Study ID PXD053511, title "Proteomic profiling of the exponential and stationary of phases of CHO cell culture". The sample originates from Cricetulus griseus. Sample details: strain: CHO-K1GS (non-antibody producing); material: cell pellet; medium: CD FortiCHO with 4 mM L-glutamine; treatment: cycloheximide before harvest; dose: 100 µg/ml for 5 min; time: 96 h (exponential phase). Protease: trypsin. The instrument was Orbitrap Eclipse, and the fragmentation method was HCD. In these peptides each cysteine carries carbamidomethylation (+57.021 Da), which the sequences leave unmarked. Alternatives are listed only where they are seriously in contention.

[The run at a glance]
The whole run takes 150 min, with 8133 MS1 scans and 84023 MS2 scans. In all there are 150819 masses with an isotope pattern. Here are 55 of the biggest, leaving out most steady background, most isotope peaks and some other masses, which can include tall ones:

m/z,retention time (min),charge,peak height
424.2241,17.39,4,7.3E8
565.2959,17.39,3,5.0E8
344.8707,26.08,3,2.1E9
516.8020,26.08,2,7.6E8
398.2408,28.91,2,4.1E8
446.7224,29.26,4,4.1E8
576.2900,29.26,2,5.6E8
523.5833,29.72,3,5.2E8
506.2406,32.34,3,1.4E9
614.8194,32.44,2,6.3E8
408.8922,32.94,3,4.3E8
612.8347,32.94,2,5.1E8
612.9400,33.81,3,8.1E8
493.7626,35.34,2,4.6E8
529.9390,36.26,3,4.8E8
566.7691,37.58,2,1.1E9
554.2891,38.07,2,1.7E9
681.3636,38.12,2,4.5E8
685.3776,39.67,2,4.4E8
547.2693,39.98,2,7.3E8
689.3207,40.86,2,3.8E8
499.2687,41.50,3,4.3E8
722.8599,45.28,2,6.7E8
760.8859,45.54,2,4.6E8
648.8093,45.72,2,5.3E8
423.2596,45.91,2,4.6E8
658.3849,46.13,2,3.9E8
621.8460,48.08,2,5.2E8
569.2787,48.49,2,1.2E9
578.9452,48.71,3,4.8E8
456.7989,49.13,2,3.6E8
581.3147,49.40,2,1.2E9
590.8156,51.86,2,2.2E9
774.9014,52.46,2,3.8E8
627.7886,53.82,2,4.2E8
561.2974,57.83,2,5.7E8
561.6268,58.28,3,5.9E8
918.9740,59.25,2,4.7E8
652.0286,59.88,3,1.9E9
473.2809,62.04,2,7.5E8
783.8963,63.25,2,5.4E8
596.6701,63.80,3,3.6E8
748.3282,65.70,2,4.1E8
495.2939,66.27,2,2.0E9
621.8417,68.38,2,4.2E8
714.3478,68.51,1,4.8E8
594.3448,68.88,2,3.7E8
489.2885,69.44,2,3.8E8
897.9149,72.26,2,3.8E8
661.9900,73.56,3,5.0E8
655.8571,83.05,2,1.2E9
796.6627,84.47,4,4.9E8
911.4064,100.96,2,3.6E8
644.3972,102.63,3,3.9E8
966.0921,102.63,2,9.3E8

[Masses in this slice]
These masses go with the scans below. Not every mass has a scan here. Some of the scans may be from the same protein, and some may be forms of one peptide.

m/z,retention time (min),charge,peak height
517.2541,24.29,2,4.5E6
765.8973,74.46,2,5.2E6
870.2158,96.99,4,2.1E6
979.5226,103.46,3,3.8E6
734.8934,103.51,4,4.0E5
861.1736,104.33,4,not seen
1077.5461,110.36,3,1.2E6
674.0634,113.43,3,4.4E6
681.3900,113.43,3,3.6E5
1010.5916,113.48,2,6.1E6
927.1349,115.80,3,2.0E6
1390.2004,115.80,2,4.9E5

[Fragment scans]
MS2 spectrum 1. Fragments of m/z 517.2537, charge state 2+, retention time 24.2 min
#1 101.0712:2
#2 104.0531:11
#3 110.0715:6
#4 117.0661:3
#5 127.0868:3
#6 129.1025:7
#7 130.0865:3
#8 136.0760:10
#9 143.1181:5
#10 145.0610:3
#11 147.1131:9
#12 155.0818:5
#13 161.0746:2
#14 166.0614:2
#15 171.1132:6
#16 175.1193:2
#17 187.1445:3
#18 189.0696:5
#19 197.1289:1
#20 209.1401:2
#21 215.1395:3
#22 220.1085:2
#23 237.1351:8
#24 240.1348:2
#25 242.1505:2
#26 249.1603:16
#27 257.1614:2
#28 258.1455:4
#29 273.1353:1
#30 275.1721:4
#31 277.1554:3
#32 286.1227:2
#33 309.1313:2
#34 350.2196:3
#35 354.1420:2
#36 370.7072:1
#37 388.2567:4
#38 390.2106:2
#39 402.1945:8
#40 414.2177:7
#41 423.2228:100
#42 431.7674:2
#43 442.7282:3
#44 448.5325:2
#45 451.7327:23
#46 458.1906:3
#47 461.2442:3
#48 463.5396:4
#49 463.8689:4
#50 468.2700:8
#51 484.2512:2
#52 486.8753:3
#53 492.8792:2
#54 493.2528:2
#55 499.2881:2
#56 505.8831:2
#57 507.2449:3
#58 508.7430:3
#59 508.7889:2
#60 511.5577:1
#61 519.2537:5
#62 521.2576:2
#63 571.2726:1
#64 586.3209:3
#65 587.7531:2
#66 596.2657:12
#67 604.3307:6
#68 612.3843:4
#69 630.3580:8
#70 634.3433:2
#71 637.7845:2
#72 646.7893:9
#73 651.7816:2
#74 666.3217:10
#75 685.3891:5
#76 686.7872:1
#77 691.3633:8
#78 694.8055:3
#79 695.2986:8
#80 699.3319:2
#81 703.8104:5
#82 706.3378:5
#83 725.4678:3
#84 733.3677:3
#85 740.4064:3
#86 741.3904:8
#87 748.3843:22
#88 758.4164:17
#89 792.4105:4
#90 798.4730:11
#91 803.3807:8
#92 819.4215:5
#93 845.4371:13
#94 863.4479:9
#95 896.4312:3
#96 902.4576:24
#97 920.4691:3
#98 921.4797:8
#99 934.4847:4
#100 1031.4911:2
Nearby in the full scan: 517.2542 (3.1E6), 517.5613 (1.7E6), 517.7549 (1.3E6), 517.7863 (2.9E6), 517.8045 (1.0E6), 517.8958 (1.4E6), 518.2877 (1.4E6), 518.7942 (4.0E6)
Candidate: MGPGSSELQK - 99%
From: Fatty acid synthase (Fasn, G3GXD7)
Matched peaks: y8^2+ 423.22, y9 902.46, y9^2+ 451.73, y7 748.38, y8 845.44, M immonium 104.05, y1 147.11, y6 691.36, y8-H2O^2+ 414.22, y1-H2O 129.10, y5 604.33, b2 189.07, internal GP 155.08, y3 388.26, y2 275.17, y2-NH3 258.15, internal GP-CO 127.09, y1-NH3 130.09, y9-H2O^2+ 442.73, y5-H2O 586.32, prec-NH3^2+ 508.74, internal PGSSE 458.19, a2 161.07, y2-H2O 257.16, b3 286.12, Q immonium 101.07, internal LQ 242.15, y4-H2O 499.29, internal PGSSEL 571.27
Likely interfering peptide: GSNTCEVHFENTR, 3+, precursor 517.56. Ions: b2 145.06, y1 175.12, y3 390.21, y4 519.25, y5 666.32, y6 803.38, y8 1031.49

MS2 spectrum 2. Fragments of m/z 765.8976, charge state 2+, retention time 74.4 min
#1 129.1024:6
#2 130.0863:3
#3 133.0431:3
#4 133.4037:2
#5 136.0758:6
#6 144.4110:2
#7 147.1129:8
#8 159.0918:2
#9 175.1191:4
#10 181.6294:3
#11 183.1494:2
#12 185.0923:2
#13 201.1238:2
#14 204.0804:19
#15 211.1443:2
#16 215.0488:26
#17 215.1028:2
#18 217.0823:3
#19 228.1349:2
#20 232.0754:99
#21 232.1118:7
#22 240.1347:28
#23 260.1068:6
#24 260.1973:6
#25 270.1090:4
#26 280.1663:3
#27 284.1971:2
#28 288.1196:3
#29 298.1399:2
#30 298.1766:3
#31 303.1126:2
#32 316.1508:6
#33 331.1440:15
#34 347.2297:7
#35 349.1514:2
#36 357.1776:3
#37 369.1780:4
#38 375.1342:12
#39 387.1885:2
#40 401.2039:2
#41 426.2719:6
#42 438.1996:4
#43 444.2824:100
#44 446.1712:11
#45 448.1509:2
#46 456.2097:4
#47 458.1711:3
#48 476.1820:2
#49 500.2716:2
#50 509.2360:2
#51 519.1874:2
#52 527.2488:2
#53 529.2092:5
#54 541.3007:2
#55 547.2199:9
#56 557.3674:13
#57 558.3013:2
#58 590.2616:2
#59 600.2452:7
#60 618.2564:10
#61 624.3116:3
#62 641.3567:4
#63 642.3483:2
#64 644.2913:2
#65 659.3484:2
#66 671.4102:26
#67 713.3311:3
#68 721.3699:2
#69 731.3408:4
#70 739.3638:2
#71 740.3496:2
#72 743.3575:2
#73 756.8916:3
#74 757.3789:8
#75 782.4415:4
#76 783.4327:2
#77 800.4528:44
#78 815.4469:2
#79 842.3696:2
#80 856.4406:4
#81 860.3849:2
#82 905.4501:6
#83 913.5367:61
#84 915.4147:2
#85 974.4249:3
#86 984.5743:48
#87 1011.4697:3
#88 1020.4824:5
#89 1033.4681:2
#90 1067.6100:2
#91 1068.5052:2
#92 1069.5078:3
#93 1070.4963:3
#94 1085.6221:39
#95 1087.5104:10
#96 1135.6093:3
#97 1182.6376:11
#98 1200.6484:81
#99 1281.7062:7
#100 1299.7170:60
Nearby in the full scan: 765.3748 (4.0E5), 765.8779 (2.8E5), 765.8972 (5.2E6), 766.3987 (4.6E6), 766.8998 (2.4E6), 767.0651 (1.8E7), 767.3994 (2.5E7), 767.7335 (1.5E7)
Candidate: ACVDTALENLPSLK - 99%
From: Fatty acid synthase (Fasn, G3GXD7)
Matched peaks: y4 444.28, b2 232.08, y11 1200.65, y8 913.54, y12 1299.72, y9 984.57, y7 800.45, y10 1085.62, y6 671.41, a2 204.08, b3 331.14, y5 557.37, internal CVD 375.13, y11-H2O 1182.64, b4 446.17, b6 618.26, b10 1087.51, b5 547.22, prec-NH3^2+ 757.38, y1 147.11, b6-H2O 600.25, internal CV-CO 232.11, y3 347.23, y12-H2O 1281.71, y4-H2O 426.27, y2 260.20, y1-H2O 129.10, internal VDT 316.15, internal CV 260.11, b5-H2O 529.21, y7-H2O 782.44, b7 731.34, y12-H2O^2+ 641.36, internal DTA-H2O 270.11, b10-H2O 1069.51, internal LEN 357.18, C(cam) immonium 133.04, internal LPS 298.18, internal LPS-H2O 280.17, internal DTA 288.12, internal DT 217.08, b9 974.42, b7-H2O 713.33, prec-H2O^2+ 756.89, y1-NH3 130.09, internal LP-CO 183.15, internal DTAL 401.20, internal VDTA 387.19, internal SL 201.12, b8 860.38, internal VDT-H2O 298.14, internal CVDT 476.18, y10-H2O 1067.61, a6 590.26, internal VD 215.10, internal LP 211.14, internal PS 185.09, y13-H2O^2+ 721.37, internal NL 228.13, b8-H2O 842.37, y7-NH3 783.43

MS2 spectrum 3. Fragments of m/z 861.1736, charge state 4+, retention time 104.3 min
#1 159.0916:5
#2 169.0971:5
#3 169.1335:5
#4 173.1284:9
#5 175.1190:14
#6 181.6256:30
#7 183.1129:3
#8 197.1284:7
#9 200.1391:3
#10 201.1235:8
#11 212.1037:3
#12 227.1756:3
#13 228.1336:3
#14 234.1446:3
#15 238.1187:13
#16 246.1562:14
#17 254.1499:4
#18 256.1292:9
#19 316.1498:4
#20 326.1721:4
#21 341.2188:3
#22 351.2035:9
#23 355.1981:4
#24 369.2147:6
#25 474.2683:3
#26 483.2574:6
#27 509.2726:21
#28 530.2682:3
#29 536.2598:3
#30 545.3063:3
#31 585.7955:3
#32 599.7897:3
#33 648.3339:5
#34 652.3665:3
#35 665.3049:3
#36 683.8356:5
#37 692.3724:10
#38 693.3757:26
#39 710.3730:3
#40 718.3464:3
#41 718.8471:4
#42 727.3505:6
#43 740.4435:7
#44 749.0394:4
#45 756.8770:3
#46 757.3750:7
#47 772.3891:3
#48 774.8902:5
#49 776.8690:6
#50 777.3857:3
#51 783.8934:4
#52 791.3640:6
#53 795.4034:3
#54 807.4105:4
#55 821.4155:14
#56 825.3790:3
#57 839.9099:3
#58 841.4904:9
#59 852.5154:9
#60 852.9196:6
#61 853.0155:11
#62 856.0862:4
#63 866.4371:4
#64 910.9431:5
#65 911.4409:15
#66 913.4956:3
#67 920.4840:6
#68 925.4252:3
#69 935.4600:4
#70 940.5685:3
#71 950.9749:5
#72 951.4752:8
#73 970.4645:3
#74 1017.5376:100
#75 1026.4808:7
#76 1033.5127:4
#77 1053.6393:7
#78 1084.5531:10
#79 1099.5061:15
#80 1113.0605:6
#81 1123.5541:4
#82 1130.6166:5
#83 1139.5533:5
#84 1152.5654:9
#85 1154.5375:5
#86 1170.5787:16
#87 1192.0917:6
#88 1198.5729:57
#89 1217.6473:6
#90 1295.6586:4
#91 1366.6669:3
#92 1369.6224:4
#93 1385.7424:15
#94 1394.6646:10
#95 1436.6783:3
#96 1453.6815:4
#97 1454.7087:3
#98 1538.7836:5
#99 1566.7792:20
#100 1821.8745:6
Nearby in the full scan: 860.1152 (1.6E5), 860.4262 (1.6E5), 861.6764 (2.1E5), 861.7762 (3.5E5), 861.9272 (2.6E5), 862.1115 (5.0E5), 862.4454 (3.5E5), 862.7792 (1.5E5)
Candidate: GHSLGETLACLPSAVQPGPSLSQEEWESLFSK - 90%
From: Fatty acid synthase (Fasn, G3GXD7)
Matched peaks: b14 1394.66, y6-H2O 692.37, b10 1026.48, y13-NH3^2+ 776.87, W immonium 159.09, y9 1154.54, b11 1139.55, y16^2+ 910.94, y11 1369.62, b9 866.44, y2 234.14, b8-H2O 777.39, b8 795.40, y6 710.37, b26^2+ 1366.67, y14-NH3^2+ 825.38

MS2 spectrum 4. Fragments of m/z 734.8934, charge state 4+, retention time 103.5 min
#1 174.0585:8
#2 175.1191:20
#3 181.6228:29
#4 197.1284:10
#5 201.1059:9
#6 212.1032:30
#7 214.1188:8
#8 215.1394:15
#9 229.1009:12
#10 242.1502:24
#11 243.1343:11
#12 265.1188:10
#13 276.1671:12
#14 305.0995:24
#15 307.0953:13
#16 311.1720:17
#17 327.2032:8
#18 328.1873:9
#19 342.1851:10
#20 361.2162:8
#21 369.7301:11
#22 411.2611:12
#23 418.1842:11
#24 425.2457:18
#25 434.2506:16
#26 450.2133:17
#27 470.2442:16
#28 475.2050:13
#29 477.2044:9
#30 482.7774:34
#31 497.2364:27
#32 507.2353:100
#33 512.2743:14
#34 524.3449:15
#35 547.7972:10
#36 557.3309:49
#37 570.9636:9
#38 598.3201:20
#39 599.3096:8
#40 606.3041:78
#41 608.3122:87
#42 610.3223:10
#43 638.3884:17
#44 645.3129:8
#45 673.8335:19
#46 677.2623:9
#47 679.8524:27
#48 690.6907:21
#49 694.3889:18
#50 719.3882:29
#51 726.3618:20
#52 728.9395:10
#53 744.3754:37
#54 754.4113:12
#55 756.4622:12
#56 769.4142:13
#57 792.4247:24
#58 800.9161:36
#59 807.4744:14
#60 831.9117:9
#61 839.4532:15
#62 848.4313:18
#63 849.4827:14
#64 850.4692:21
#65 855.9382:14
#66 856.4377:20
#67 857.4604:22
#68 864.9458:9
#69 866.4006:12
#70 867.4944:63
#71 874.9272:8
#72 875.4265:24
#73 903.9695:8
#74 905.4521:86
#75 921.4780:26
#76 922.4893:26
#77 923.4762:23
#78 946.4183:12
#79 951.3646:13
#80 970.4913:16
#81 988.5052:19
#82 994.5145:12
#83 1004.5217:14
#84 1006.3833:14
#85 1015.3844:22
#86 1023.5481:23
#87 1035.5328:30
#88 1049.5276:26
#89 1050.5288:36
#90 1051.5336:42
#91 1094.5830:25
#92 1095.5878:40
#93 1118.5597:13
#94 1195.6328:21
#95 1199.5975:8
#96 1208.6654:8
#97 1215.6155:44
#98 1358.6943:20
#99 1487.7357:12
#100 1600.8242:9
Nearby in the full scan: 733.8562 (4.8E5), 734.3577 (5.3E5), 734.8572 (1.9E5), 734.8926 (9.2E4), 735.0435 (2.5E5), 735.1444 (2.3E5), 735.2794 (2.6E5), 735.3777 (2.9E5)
Candidate: IPSLLNTQPMLQLEYTATDLHPEALK - 99%
From: Fatty acid synthase (Fasn, G3GXD7)
Matched peaks: b8 867.49, y5 557.33, b10 1095.59, y13^2+ 744.38, y14^2+ 800.92, y18^2+ 1035.53, y12^2+ 679.85, y16^2+ 921.48, y10 1094.58, y9 1023.55, y11 1195.63, y18^3+ 690.69, b8-NH3 850.47, y11^2+ 598.32, y12 1358.69, y15-NH3^2+ 856.44, y6 694.39, b6 638.39, internal QPML 470.24, b5 524.34, b8-H2O 849.48, y15-H2O^2+ 855.94, y9^2+ 512.27, y7 807.47, b4 411.26, y13 1487.74, y10^2+ 547.80, internal PML 342.19, y15^2+ 864.95, y14 1600.82, b11 1208.67

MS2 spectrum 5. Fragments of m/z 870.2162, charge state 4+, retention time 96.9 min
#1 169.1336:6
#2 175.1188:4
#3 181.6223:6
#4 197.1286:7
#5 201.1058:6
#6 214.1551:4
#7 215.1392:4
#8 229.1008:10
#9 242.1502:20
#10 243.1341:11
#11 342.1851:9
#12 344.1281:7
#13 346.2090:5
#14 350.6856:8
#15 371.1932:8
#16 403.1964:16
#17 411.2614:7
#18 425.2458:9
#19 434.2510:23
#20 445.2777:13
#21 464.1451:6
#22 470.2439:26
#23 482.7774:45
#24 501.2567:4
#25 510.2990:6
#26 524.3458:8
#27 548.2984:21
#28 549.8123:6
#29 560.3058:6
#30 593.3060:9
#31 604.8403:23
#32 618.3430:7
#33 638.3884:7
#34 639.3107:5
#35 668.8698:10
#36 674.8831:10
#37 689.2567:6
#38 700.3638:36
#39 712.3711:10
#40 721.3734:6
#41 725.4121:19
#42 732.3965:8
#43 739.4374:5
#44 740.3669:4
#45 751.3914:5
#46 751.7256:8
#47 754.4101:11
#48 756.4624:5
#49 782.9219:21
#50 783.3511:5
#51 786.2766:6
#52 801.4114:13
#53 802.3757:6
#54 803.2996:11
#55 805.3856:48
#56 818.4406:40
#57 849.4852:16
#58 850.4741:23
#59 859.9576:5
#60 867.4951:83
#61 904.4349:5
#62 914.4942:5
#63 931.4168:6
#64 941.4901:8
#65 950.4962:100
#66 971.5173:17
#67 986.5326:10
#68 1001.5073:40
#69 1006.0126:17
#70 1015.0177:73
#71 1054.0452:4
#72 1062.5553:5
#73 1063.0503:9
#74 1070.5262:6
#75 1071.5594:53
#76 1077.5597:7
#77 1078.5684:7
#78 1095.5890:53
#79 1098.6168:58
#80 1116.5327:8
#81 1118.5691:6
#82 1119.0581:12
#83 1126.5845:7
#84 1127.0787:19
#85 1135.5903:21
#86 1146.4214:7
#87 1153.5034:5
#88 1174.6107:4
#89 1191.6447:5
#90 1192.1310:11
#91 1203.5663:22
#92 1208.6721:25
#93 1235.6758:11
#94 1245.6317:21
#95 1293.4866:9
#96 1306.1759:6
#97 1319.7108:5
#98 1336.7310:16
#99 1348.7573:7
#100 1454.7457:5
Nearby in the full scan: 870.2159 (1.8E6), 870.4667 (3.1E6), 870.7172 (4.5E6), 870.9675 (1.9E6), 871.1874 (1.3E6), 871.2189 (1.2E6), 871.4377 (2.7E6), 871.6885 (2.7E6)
Against scan 4, this peptide measures about 541.29 Da heavier. Recurring here: that scan's b4, b5, b6, b8, b10 and b11. Shifted by that mass, divided by the ion's charge: that scan's y5 to 1098.62 (y10 here), y6 to 1235.68 (y11 here), y7 to 1348.76 (y12 here), y9^2+ to 782.92 (y14^2+ here), y10^2+ to 818.44 (y15^2+ here).
Candidate: IPSLLNTQPMLQLEYTATDLHPEALKDVQAK - 95%; else PISLLNTQPMLQLEYTATDLHPEALKDVQAK - 5%
These differ by one swap of neighbours.
From: Fatty acid synthase (Fasn, G3GXD7)
Matched peaks under the best match: y17^2+ 950.50, b8 867.50, y18^2+ 1015.02, y10 1098.62, b10 1095.59, y19^2+ 1071.56, y15^2+ 818.44, internal QPML 470.24, b11 1208.67, b8-NH3 850.47, y20^2+ 1135.59, y14^2+ 782.92, internal LQ 242.15, y20-NH3^2+ 1127.08, y18-H2O^2+ 1006.01, b8-H2O 849.49, b12 1336.73, y4 445.28, y21^2+ 1192.13, y11 1235.68, internal LE 243.13, internal PM 229.10, internal PMLQLE 712.37, y12^2+ 674.88, internal PML 342.19, y19-NH3^2+ 1063.05, y13^2+ 732.40, b5 524.35, internal QLE 371.19, y17-H2O^2+ 941.49, b10-NH3 1078.57, b4 411.26, y12 1348.76, y11^2+ 618.34, b6 638.39, y20-H2O^2+ 1126.58, y23^2+ 1306.18, y10^2+ 549.81, y5 560.31, internal PM-CO 201.11, y3 346.21, b7 739.44, y19-H2O^2+ 1062.56, y16-H2O^2+ 859.96, b12-NH3 1319.71, b11-NH3 1191.64, internal LE-CO 215.14, internal LQ-CO 214.16
Likely interfering peptide: TCDSPQNPMDFISDPVPDSSFPR, 3+, precursor 870.38. Ions: y1 175.12, b4 464.15, y5 593.31, b6 689.26, b7 803.30, y7 805.39, y9 1001.51, y10 1116.53, b10 1146.42, y11 1203.57, b11 1293.49

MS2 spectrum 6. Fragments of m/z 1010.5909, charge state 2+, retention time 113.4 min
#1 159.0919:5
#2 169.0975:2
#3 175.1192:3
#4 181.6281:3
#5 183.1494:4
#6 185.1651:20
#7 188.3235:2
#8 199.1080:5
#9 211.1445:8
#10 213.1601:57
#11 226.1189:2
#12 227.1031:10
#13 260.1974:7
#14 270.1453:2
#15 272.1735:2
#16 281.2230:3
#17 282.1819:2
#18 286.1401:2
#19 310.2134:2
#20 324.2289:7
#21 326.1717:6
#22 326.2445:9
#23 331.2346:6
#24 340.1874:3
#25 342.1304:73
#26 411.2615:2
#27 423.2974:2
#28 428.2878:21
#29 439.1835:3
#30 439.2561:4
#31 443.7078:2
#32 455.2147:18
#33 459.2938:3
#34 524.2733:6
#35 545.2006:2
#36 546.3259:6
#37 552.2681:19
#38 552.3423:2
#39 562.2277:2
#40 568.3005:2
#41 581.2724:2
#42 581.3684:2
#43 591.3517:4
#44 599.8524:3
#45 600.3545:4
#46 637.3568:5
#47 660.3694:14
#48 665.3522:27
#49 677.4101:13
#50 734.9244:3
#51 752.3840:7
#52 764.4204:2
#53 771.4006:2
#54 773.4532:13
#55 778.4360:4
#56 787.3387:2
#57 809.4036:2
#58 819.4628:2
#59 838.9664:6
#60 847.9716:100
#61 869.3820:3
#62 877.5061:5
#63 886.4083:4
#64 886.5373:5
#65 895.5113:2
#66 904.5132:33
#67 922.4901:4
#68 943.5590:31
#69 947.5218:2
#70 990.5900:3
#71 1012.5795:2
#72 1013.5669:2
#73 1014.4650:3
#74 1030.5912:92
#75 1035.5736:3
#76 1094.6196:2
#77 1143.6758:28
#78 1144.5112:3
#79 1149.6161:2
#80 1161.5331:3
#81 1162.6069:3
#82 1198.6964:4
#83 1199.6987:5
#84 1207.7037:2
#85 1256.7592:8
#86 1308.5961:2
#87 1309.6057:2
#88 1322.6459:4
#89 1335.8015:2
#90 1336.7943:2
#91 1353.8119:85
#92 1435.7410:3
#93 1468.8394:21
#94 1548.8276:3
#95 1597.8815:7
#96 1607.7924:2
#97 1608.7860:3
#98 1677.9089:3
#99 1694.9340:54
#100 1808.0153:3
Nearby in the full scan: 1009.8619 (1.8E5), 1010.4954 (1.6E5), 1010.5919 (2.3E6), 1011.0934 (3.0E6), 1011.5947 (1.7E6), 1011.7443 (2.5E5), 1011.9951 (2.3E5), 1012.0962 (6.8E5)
Candidate: VLLPEDPLISGLLNSQALK - 99%
From: Fatty acid synthase (Fasn, G3GXD7)
Matched peaks: y16^2+ 847.97, y10 1030.59, y13 1353.81, internal PED 342.13, b2 213.16, y16 1694.93, y17^2+ 904.51, y9 943.56, y11 1143.68, internal PEDPLI 665.35, y14 1468.84, a2 185.17, internal PEDPL 552.27, internal LPED 455.21, y6 660.37, y7 773.45, y13^2+ 677.41, internal PE 227.10, b3 326.24, internal LP 211.14, y12 1256.76, y15 1597.88, internal LLP 324.23, y2 260.20, internal DPL 326.17, y16-H2O^2+ 838.97, y5 546.33, y3 331.23, y8 886.54, b8 877.51, internal PE-CO 199.11, internal DPLI 439.26, internal LP-CO 183.15, internal PEDP 439.18, b9 990.59, internal LPE 340.19, y4 459.29, y14^2+ 734.92, y17 1808.02, y16-NH3 1677.91, internal PLIS 411.26, y13-NH3 1336.79, b4 423.30, y10-NH3 1013.57, y17-H2O^2+ 895.51, b7 764.42, y10-H2O 1012.58, y13-H2O 1335.80, b5 552.34, internal PLISGL 581.37
Likely interfering peptide: QGFDNPQVQFFIGDLCSQQDLYPALK, 3+, precursor 1010.16. Ions: y4 428.29, b5 562.23, y5 591.35, b7 787.34, y7 819.46, b8 886.41, y8 947.52, b9 1014.47, b10 1161.53, y10 1162.61, b11 1308.60, y11 1322.65

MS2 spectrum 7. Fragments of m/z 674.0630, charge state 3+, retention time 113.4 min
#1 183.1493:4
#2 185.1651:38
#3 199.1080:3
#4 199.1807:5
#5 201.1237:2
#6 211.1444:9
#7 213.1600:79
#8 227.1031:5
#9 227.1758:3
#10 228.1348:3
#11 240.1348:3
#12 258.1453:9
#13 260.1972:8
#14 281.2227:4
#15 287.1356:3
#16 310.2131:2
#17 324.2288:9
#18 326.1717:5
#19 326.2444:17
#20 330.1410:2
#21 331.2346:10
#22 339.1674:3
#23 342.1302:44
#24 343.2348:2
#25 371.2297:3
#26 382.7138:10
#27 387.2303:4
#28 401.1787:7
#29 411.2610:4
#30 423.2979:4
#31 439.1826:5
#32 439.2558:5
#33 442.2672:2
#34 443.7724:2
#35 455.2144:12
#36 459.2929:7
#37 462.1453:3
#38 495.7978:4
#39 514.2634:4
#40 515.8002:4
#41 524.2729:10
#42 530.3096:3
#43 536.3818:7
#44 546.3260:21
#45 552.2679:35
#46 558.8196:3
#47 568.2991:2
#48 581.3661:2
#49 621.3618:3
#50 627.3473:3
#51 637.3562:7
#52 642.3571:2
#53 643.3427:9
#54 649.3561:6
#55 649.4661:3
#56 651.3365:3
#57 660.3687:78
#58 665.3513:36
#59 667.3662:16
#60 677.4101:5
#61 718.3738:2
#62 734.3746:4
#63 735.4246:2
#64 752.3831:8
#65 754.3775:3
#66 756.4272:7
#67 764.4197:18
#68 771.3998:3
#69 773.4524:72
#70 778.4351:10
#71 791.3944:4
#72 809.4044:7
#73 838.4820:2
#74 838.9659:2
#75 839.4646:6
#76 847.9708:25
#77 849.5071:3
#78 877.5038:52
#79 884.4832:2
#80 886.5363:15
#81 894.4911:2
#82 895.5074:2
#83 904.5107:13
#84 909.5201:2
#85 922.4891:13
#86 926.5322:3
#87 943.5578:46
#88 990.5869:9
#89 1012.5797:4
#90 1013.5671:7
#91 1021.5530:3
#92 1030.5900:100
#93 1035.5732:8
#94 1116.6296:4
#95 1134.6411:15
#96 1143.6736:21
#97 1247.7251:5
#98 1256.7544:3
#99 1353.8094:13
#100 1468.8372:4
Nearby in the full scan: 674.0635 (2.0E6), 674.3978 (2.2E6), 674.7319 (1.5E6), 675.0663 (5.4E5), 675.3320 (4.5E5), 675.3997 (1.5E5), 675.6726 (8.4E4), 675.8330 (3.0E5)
The same neutral mass as scan 6, at another charge and at about the same time. Shared peaks include scan 6's y10, y11, y12, y13, y13^2+, y14, y16^2+ and y17^2+.
Candidate: VLLPEDPLISGLLNSQALK - 99%
From: Fatty acid synthase (Fasn, G3GXD7)
Matched peaks: y10 1030.59, b2 213.16, y6 660.37, y7 773.45, b8 877.50, y9 943.56, internal PED 342.13, a2 185.17, internal PEDPLI 665.35, internal PEDPL 552.27, y16^2+ 847.97, y5 546.33, y11 1143.67, b7 764.42, b3 326.24, b6 667.37, y8 886.54, b11 1134.64, y17^2+ 904.51, y13 1353.81, internal LPED 455.21, y3 331.23, internal ISG 258.15, y6-NH3 643.34, internal LP 211.14, internal LLP 324.23, b9 990.59, y2 260.20, y7-NH3 756.43, y10-NH3 1013.57, y4 459.29, internal NSQA 401.18, b6-H2O 649.36, y16-NH3^2+ 839.46, internal PE 227.10, y13^2+ 677.41, internal LL-CO 199.18, internal DPLI 439.26, internal DPL 326.17, internal PEDP 439.18, b12 1247.73, y14 1468.84, b4 423.30, y7^2+ 387.23, y10-H2O 1012.58, b11-H2O 1116.63, internal PLIS 411.26, internal LP-CO 183.15, y10^2+ 515.80, internal LISG 371.23, internal SQA 287.14, internal PE-CO 199.11, y9-NH3 926.53, internal ISG-H2O 240.13, internal LN 228.13, a8 849.51, internal LL 227.18, y12 1256.75, y16-H2O^2+ 838.97, y6-H2O 642.36, y4-NH3 442.27, internal IS 201.12, internal NSQ 330.14, internal PLISGL 581.37, y8^2+ 443.77, y17-H2O^2+ 895.51

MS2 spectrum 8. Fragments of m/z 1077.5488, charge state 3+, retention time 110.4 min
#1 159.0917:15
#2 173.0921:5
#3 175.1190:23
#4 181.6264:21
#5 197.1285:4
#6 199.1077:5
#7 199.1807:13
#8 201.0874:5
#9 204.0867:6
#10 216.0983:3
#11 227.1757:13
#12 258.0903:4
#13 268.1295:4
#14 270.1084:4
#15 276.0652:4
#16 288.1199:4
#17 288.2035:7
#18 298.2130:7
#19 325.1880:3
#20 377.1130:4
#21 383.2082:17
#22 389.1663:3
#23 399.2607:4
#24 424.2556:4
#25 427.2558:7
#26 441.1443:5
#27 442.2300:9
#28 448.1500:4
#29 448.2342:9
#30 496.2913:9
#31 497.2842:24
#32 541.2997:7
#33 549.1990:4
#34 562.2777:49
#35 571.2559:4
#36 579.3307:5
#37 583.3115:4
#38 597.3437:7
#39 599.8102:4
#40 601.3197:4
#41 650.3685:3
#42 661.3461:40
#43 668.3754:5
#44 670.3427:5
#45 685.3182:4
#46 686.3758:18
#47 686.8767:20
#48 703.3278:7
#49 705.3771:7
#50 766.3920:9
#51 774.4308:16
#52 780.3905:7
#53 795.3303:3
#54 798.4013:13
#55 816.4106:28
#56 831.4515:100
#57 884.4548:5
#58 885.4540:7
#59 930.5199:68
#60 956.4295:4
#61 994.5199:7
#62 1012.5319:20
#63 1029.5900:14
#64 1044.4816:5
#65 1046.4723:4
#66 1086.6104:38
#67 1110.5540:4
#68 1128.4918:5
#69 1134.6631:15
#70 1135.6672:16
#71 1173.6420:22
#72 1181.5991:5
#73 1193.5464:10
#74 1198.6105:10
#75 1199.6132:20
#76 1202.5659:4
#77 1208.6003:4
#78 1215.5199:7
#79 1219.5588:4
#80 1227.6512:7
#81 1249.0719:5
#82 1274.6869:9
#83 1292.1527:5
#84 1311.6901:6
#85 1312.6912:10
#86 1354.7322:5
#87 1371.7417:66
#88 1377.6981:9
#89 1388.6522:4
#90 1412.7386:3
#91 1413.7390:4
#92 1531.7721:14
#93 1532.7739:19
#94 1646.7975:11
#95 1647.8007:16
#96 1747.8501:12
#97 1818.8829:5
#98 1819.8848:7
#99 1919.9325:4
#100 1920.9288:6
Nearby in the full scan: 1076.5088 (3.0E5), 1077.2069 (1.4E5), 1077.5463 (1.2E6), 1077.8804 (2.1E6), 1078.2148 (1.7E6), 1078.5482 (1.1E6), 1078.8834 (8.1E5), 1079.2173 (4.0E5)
Candidate: ILAESSSQPVWLTATDCPTSGVVGLVNCLR - 99%
From: Fatty acid synthase (Fasn, G3GXD7)
Matched peaks: y7 831.45, y8 930.52, y13 1371.74, y4 562.28, y5 661.35, y10 1086.61, b8 816.41, y1 175.12, y11 1173.64, y13^2+ iso1 686.88, b10 1012.53, y14 iso1 1532.77, y13^2+ 686.38, internal PVW 383.21, y6 774.43, y15 iso1 1647.80, W immonium 159.09, y14 1531.77, y9 1029.59, b8-H2O 798.40, a2 199.18, b2 227.18, y16 1747.85, y15 1646.80, b11 1198.61, internal PVWL 496.29, y12 1274.69, y14^2+ 766.39, internal PTSGV 442.23, y3 448.23, internal PTSGVV 541.30, y17 iso1 1819.88, b3 298.21, internal PVWLT 597.34, y2 288.20, b4 427.26, b10-H2O 994.52, y18 iso1 1920.93, b12 1311.69, internal PT 199.11, b7-H2O 670.34, y17 1818.88, internal TA 173.09, internal PVWLTA 668.38, internal AE 201.09, internal PV 197.13, b13 iso1 1413.74, internal TDC 377.11, internal CP 258.09, b6-H2O 583.31, b6 601.32, internal DC 276.07, y18 1919.93, internal ATDC 448.15, a4 399.26, internal AES-H2O 270.11, internal AES 288.12, b13 1412.74, internal SQ 216.10, internal QPV 325.19, internal TATD 389.17

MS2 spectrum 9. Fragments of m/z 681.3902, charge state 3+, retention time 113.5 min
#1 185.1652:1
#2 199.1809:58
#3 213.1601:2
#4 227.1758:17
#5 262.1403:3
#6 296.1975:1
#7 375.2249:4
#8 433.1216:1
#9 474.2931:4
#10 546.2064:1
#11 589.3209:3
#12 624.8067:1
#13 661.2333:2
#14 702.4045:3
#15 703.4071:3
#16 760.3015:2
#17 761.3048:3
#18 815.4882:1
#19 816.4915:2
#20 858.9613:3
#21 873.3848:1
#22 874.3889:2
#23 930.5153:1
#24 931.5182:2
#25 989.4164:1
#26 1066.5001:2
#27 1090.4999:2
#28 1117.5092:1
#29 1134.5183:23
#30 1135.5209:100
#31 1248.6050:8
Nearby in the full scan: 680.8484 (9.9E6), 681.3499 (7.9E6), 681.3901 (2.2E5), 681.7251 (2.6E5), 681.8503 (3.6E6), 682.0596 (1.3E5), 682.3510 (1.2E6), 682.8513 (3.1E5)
Candidate: VLLPEDPLISGLLNSQALK and a sodium ion in place of a proton (+21.982 Da), position not fixed by the fragments - 30%
From: Fatty acid synthase (Fasn, G3GXD7), if the peptide is right
Matched peaks: y16^2+ 858.96, b2 213.16, a2 185.17

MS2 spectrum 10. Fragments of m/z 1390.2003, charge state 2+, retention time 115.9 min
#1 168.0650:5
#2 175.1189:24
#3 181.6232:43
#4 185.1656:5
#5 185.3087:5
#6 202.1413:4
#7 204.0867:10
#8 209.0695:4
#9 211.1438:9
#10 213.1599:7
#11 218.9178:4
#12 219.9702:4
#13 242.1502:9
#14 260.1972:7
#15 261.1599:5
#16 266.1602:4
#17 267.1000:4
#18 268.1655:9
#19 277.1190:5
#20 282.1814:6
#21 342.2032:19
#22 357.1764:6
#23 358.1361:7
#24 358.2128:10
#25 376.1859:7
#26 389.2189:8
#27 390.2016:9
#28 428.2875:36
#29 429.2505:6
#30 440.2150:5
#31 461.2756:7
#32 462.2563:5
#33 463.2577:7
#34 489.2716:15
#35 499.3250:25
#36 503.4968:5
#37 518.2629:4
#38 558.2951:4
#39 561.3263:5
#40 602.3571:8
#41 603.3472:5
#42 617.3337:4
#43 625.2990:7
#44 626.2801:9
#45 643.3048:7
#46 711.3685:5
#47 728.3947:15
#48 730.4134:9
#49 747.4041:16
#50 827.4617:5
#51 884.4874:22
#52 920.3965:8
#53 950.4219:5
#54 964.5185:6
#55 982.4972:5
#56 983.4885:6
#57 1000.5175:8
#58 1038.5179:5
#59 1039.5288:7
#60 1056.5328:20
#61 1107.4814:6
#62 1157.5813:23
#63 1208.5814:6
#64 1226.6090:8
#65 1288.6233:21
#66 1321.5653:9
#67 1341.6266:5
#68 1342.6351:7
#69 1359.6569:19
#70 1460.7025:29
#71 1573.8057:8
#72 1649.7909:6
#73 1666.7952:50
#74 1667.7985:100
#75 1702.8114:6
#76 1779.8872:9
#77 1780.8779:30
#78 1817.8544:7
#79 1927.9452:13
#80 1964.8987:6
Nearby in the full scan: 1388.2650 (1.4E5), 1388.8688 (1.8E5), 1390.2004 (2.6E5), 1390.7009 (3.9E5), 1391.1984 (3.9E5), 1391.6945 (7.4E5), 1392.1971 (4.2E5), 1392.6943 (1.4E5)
Candidate: ATLQDNPLFLPVEDTSYQWVDSLK - 90%
From: Fatty acid synthase (Fasn, G3GXD7)
Matched peaks: y14 iso1 1667.80, y14 1666.80, y6 747.40, b6-NH3 626.28, y15 1779.89, b3-H2O 268.17, y10 1226.61, b9 1000.52, y11 iso1 1342.64, y2 260.20, b6-H2O 625.30, b6 643.30, y14-NH3 1649.79, b9-NH3 983.49, y10-H2O 1208.58, b9-H2O 982.50, y11 1341.63, y4 462.26, y8 1038.52, y5 561.33
Likely interfering peptide: IVEFLQSFDEITAMTGDGVNDAPALK, 2+, precursor 1391.19. Ions: b2 213.16, b3 342.20, y4 428.29, b4 489.27, y5 499.33, b5 602.36, y7 728.39, b6 730.41, y8 827.46, y9 884.49, b8 964.52, y11 1056.53, y12 1157.58, y13 1288.62, y14 1359.66, y15 1460.70, y18 1817.85

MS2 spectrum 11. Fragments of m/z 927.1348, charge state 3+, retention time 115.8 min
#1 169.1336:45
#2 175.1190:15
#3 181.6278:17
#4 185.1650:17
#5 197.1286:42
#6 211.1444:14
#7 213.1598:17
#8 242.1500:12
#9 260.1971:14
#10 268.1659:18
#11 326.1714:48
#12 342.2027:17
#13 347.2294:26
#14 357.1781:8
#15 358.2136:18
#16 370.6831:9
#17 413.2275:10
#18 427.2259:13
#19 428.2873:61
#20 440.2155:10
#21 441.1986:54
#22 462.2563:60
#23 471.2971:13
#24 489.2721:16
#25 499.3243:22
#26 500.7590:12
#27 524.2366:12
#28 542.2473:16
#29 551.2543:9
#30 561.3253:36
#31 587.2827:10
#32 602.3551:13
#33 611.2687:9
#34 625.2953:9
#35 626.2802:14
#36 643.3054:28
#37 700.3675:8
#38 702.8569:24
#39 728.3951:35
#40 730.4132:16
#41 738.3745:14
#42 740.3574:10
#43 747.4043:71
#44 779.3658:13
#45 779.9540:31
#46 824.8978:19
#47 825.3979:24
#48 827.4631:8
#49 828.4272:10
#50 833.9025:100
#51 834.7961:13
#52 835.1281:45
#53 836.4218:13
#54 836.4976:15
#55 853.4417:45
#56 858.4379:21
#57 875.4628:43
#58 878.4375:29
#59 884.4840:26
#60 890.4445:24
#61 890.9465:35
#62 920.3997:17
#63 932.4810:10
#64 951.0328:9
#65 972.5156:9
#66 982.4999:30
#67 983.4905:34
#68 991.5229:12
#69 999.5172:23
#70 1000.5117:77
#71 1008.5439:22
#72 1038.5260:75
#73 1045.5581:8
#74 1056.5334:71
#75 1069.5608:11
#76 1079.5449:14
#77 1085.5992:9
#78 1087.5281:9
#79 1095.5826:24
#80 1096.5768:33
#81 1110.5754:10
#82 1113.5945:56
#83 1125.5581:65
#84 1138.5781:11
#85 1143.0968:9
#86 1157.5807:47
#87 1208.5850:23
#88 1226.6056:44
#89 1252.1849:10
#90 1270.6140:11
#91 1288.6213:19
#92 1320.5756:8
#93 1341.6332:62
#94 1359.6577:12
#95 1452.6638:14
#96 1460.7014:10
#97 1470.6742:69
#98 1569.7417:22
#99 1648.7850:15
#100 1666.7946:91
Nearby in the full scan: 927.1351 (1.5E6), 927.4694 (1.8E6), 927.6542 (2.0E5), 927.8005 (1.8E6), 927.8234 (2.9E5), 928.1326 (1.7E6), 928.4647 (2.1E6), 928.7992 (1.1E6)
The same neutral mass as scan 10, at another charge and at about the same time. Shared peaks include that scan's y2, y4, y5, y6, y8, y10, y11 and y14.
Candidate: ATLQDNPLFLPVEDTSYQWVDSLK - 99%
From: Fatty acid synthase (Fasn, G3GXD7)
Matched peaks: y14^2+ 833.90, y14 1666.79, b9 1000.51, y8 1038.53, y6 747.40, y12 1470.67, y9 1125.56, y11 1341.63, y4 462.26, b10 1113.59, internal PVED 441.20, internal PVE 326.17, internal PV-CO 169.13, b8 853.44, y10 1226.61, y7 875.46, internal PV 197.13, y5 561.33, y15^2+ iso1 890.95, b9-NH3 983.49, b10-NH3 1096.58, b9-H2O 982.50, b6 643.31, y3 347.23, y14-H2O^2+ iso1 825.40, b10-H2O 1095.58, y15^2+ 890.44, y10-H2O 1208.59, y13 1569.74, y7-NH3 858.44, y14-H2O^2+ 824.90, b3-H2O 268.17, internal PLF 358.21, internal PVEDT 542.25, y14-H2O 1648.79, y2 260.20, internal PL 211.14, y12-H2O 1452.66, b6-NH3 626.28, b8-NH3 836.42, internal PLFL 471.30, internal LQ 242.15, b7 740.36, internal DNPL 440.22, b6-H2O 625.30, a10 1085.60, a9 972.52, internal LQD 357.18
Likely interfering peptide: IVEFLQSFDEITAMTGDGVNDAPALK, 3+, precursor 927.80. Ions: b2 213.16, b3 342.20, y4 428.29, b4 489.27, y5 499.32, b5 602.36, y7 728.40, b6 730.41, y8 827.46, y9 884.48, y10 999.52, y11 1056.53, b9 1079.54, y12 1157.58, y13 1288.62, y14 1359.66, y15 1460.70

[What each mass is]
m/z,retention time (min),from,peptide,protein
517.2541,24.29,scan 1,MGPGSSELQK,Fasn
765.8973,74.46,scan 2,ACVDTALENLPSLK,Fasn
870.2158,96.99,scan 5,IPSLLNTQPMLQLEYTATDLHPEALKDVQAK,Fasn
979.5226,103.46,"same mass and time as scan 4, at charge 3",IPSLLNTQPMLQLEYTATDLHPEALK,Fasn
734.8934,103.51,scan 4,IPSLLNTQPMLQLEYTATDLHPEALK,Fasn
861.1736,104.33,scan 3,GHSLGETLACLPSAVQPGPSLSQEEWESLFSK,Fasn
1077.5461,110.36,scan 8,ILAESSSQPVWLTATDCPTSGVVGLVNCLR,Fasn
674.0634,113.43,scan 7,VLLPEDPLISGLLNSQALK,Fasn
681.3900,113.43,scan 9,VLLPEDPLISGLLNSQALK with a sodium ion in place of a proton (+21.982 Da) (unlocalised) (only a guess),"Fasn, if the peptide is right"
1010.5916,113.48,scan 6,VLLPEDPLISGLLNSQALK,Fasn
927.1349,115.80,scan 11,ATLQDNPLFLPVEDTSYQWVDSLK,Fasn
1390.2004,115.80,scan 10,ATLQDNPLFLPVEDTSYQWVDSLK,Fasn

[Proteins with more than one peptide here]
- Scans 1, 2, 3, 4, 5, 6, 7, 8, 10 and 11: 8 peptides of Fatty acid synthase (Fasn, G3GXD7). These scans cover residues 1202-1234, 1251-1281, 1345-1376, 1399-1422, 1424-1453 and 1478-1487 of its 2503 residues. Scan 9 may belong here too.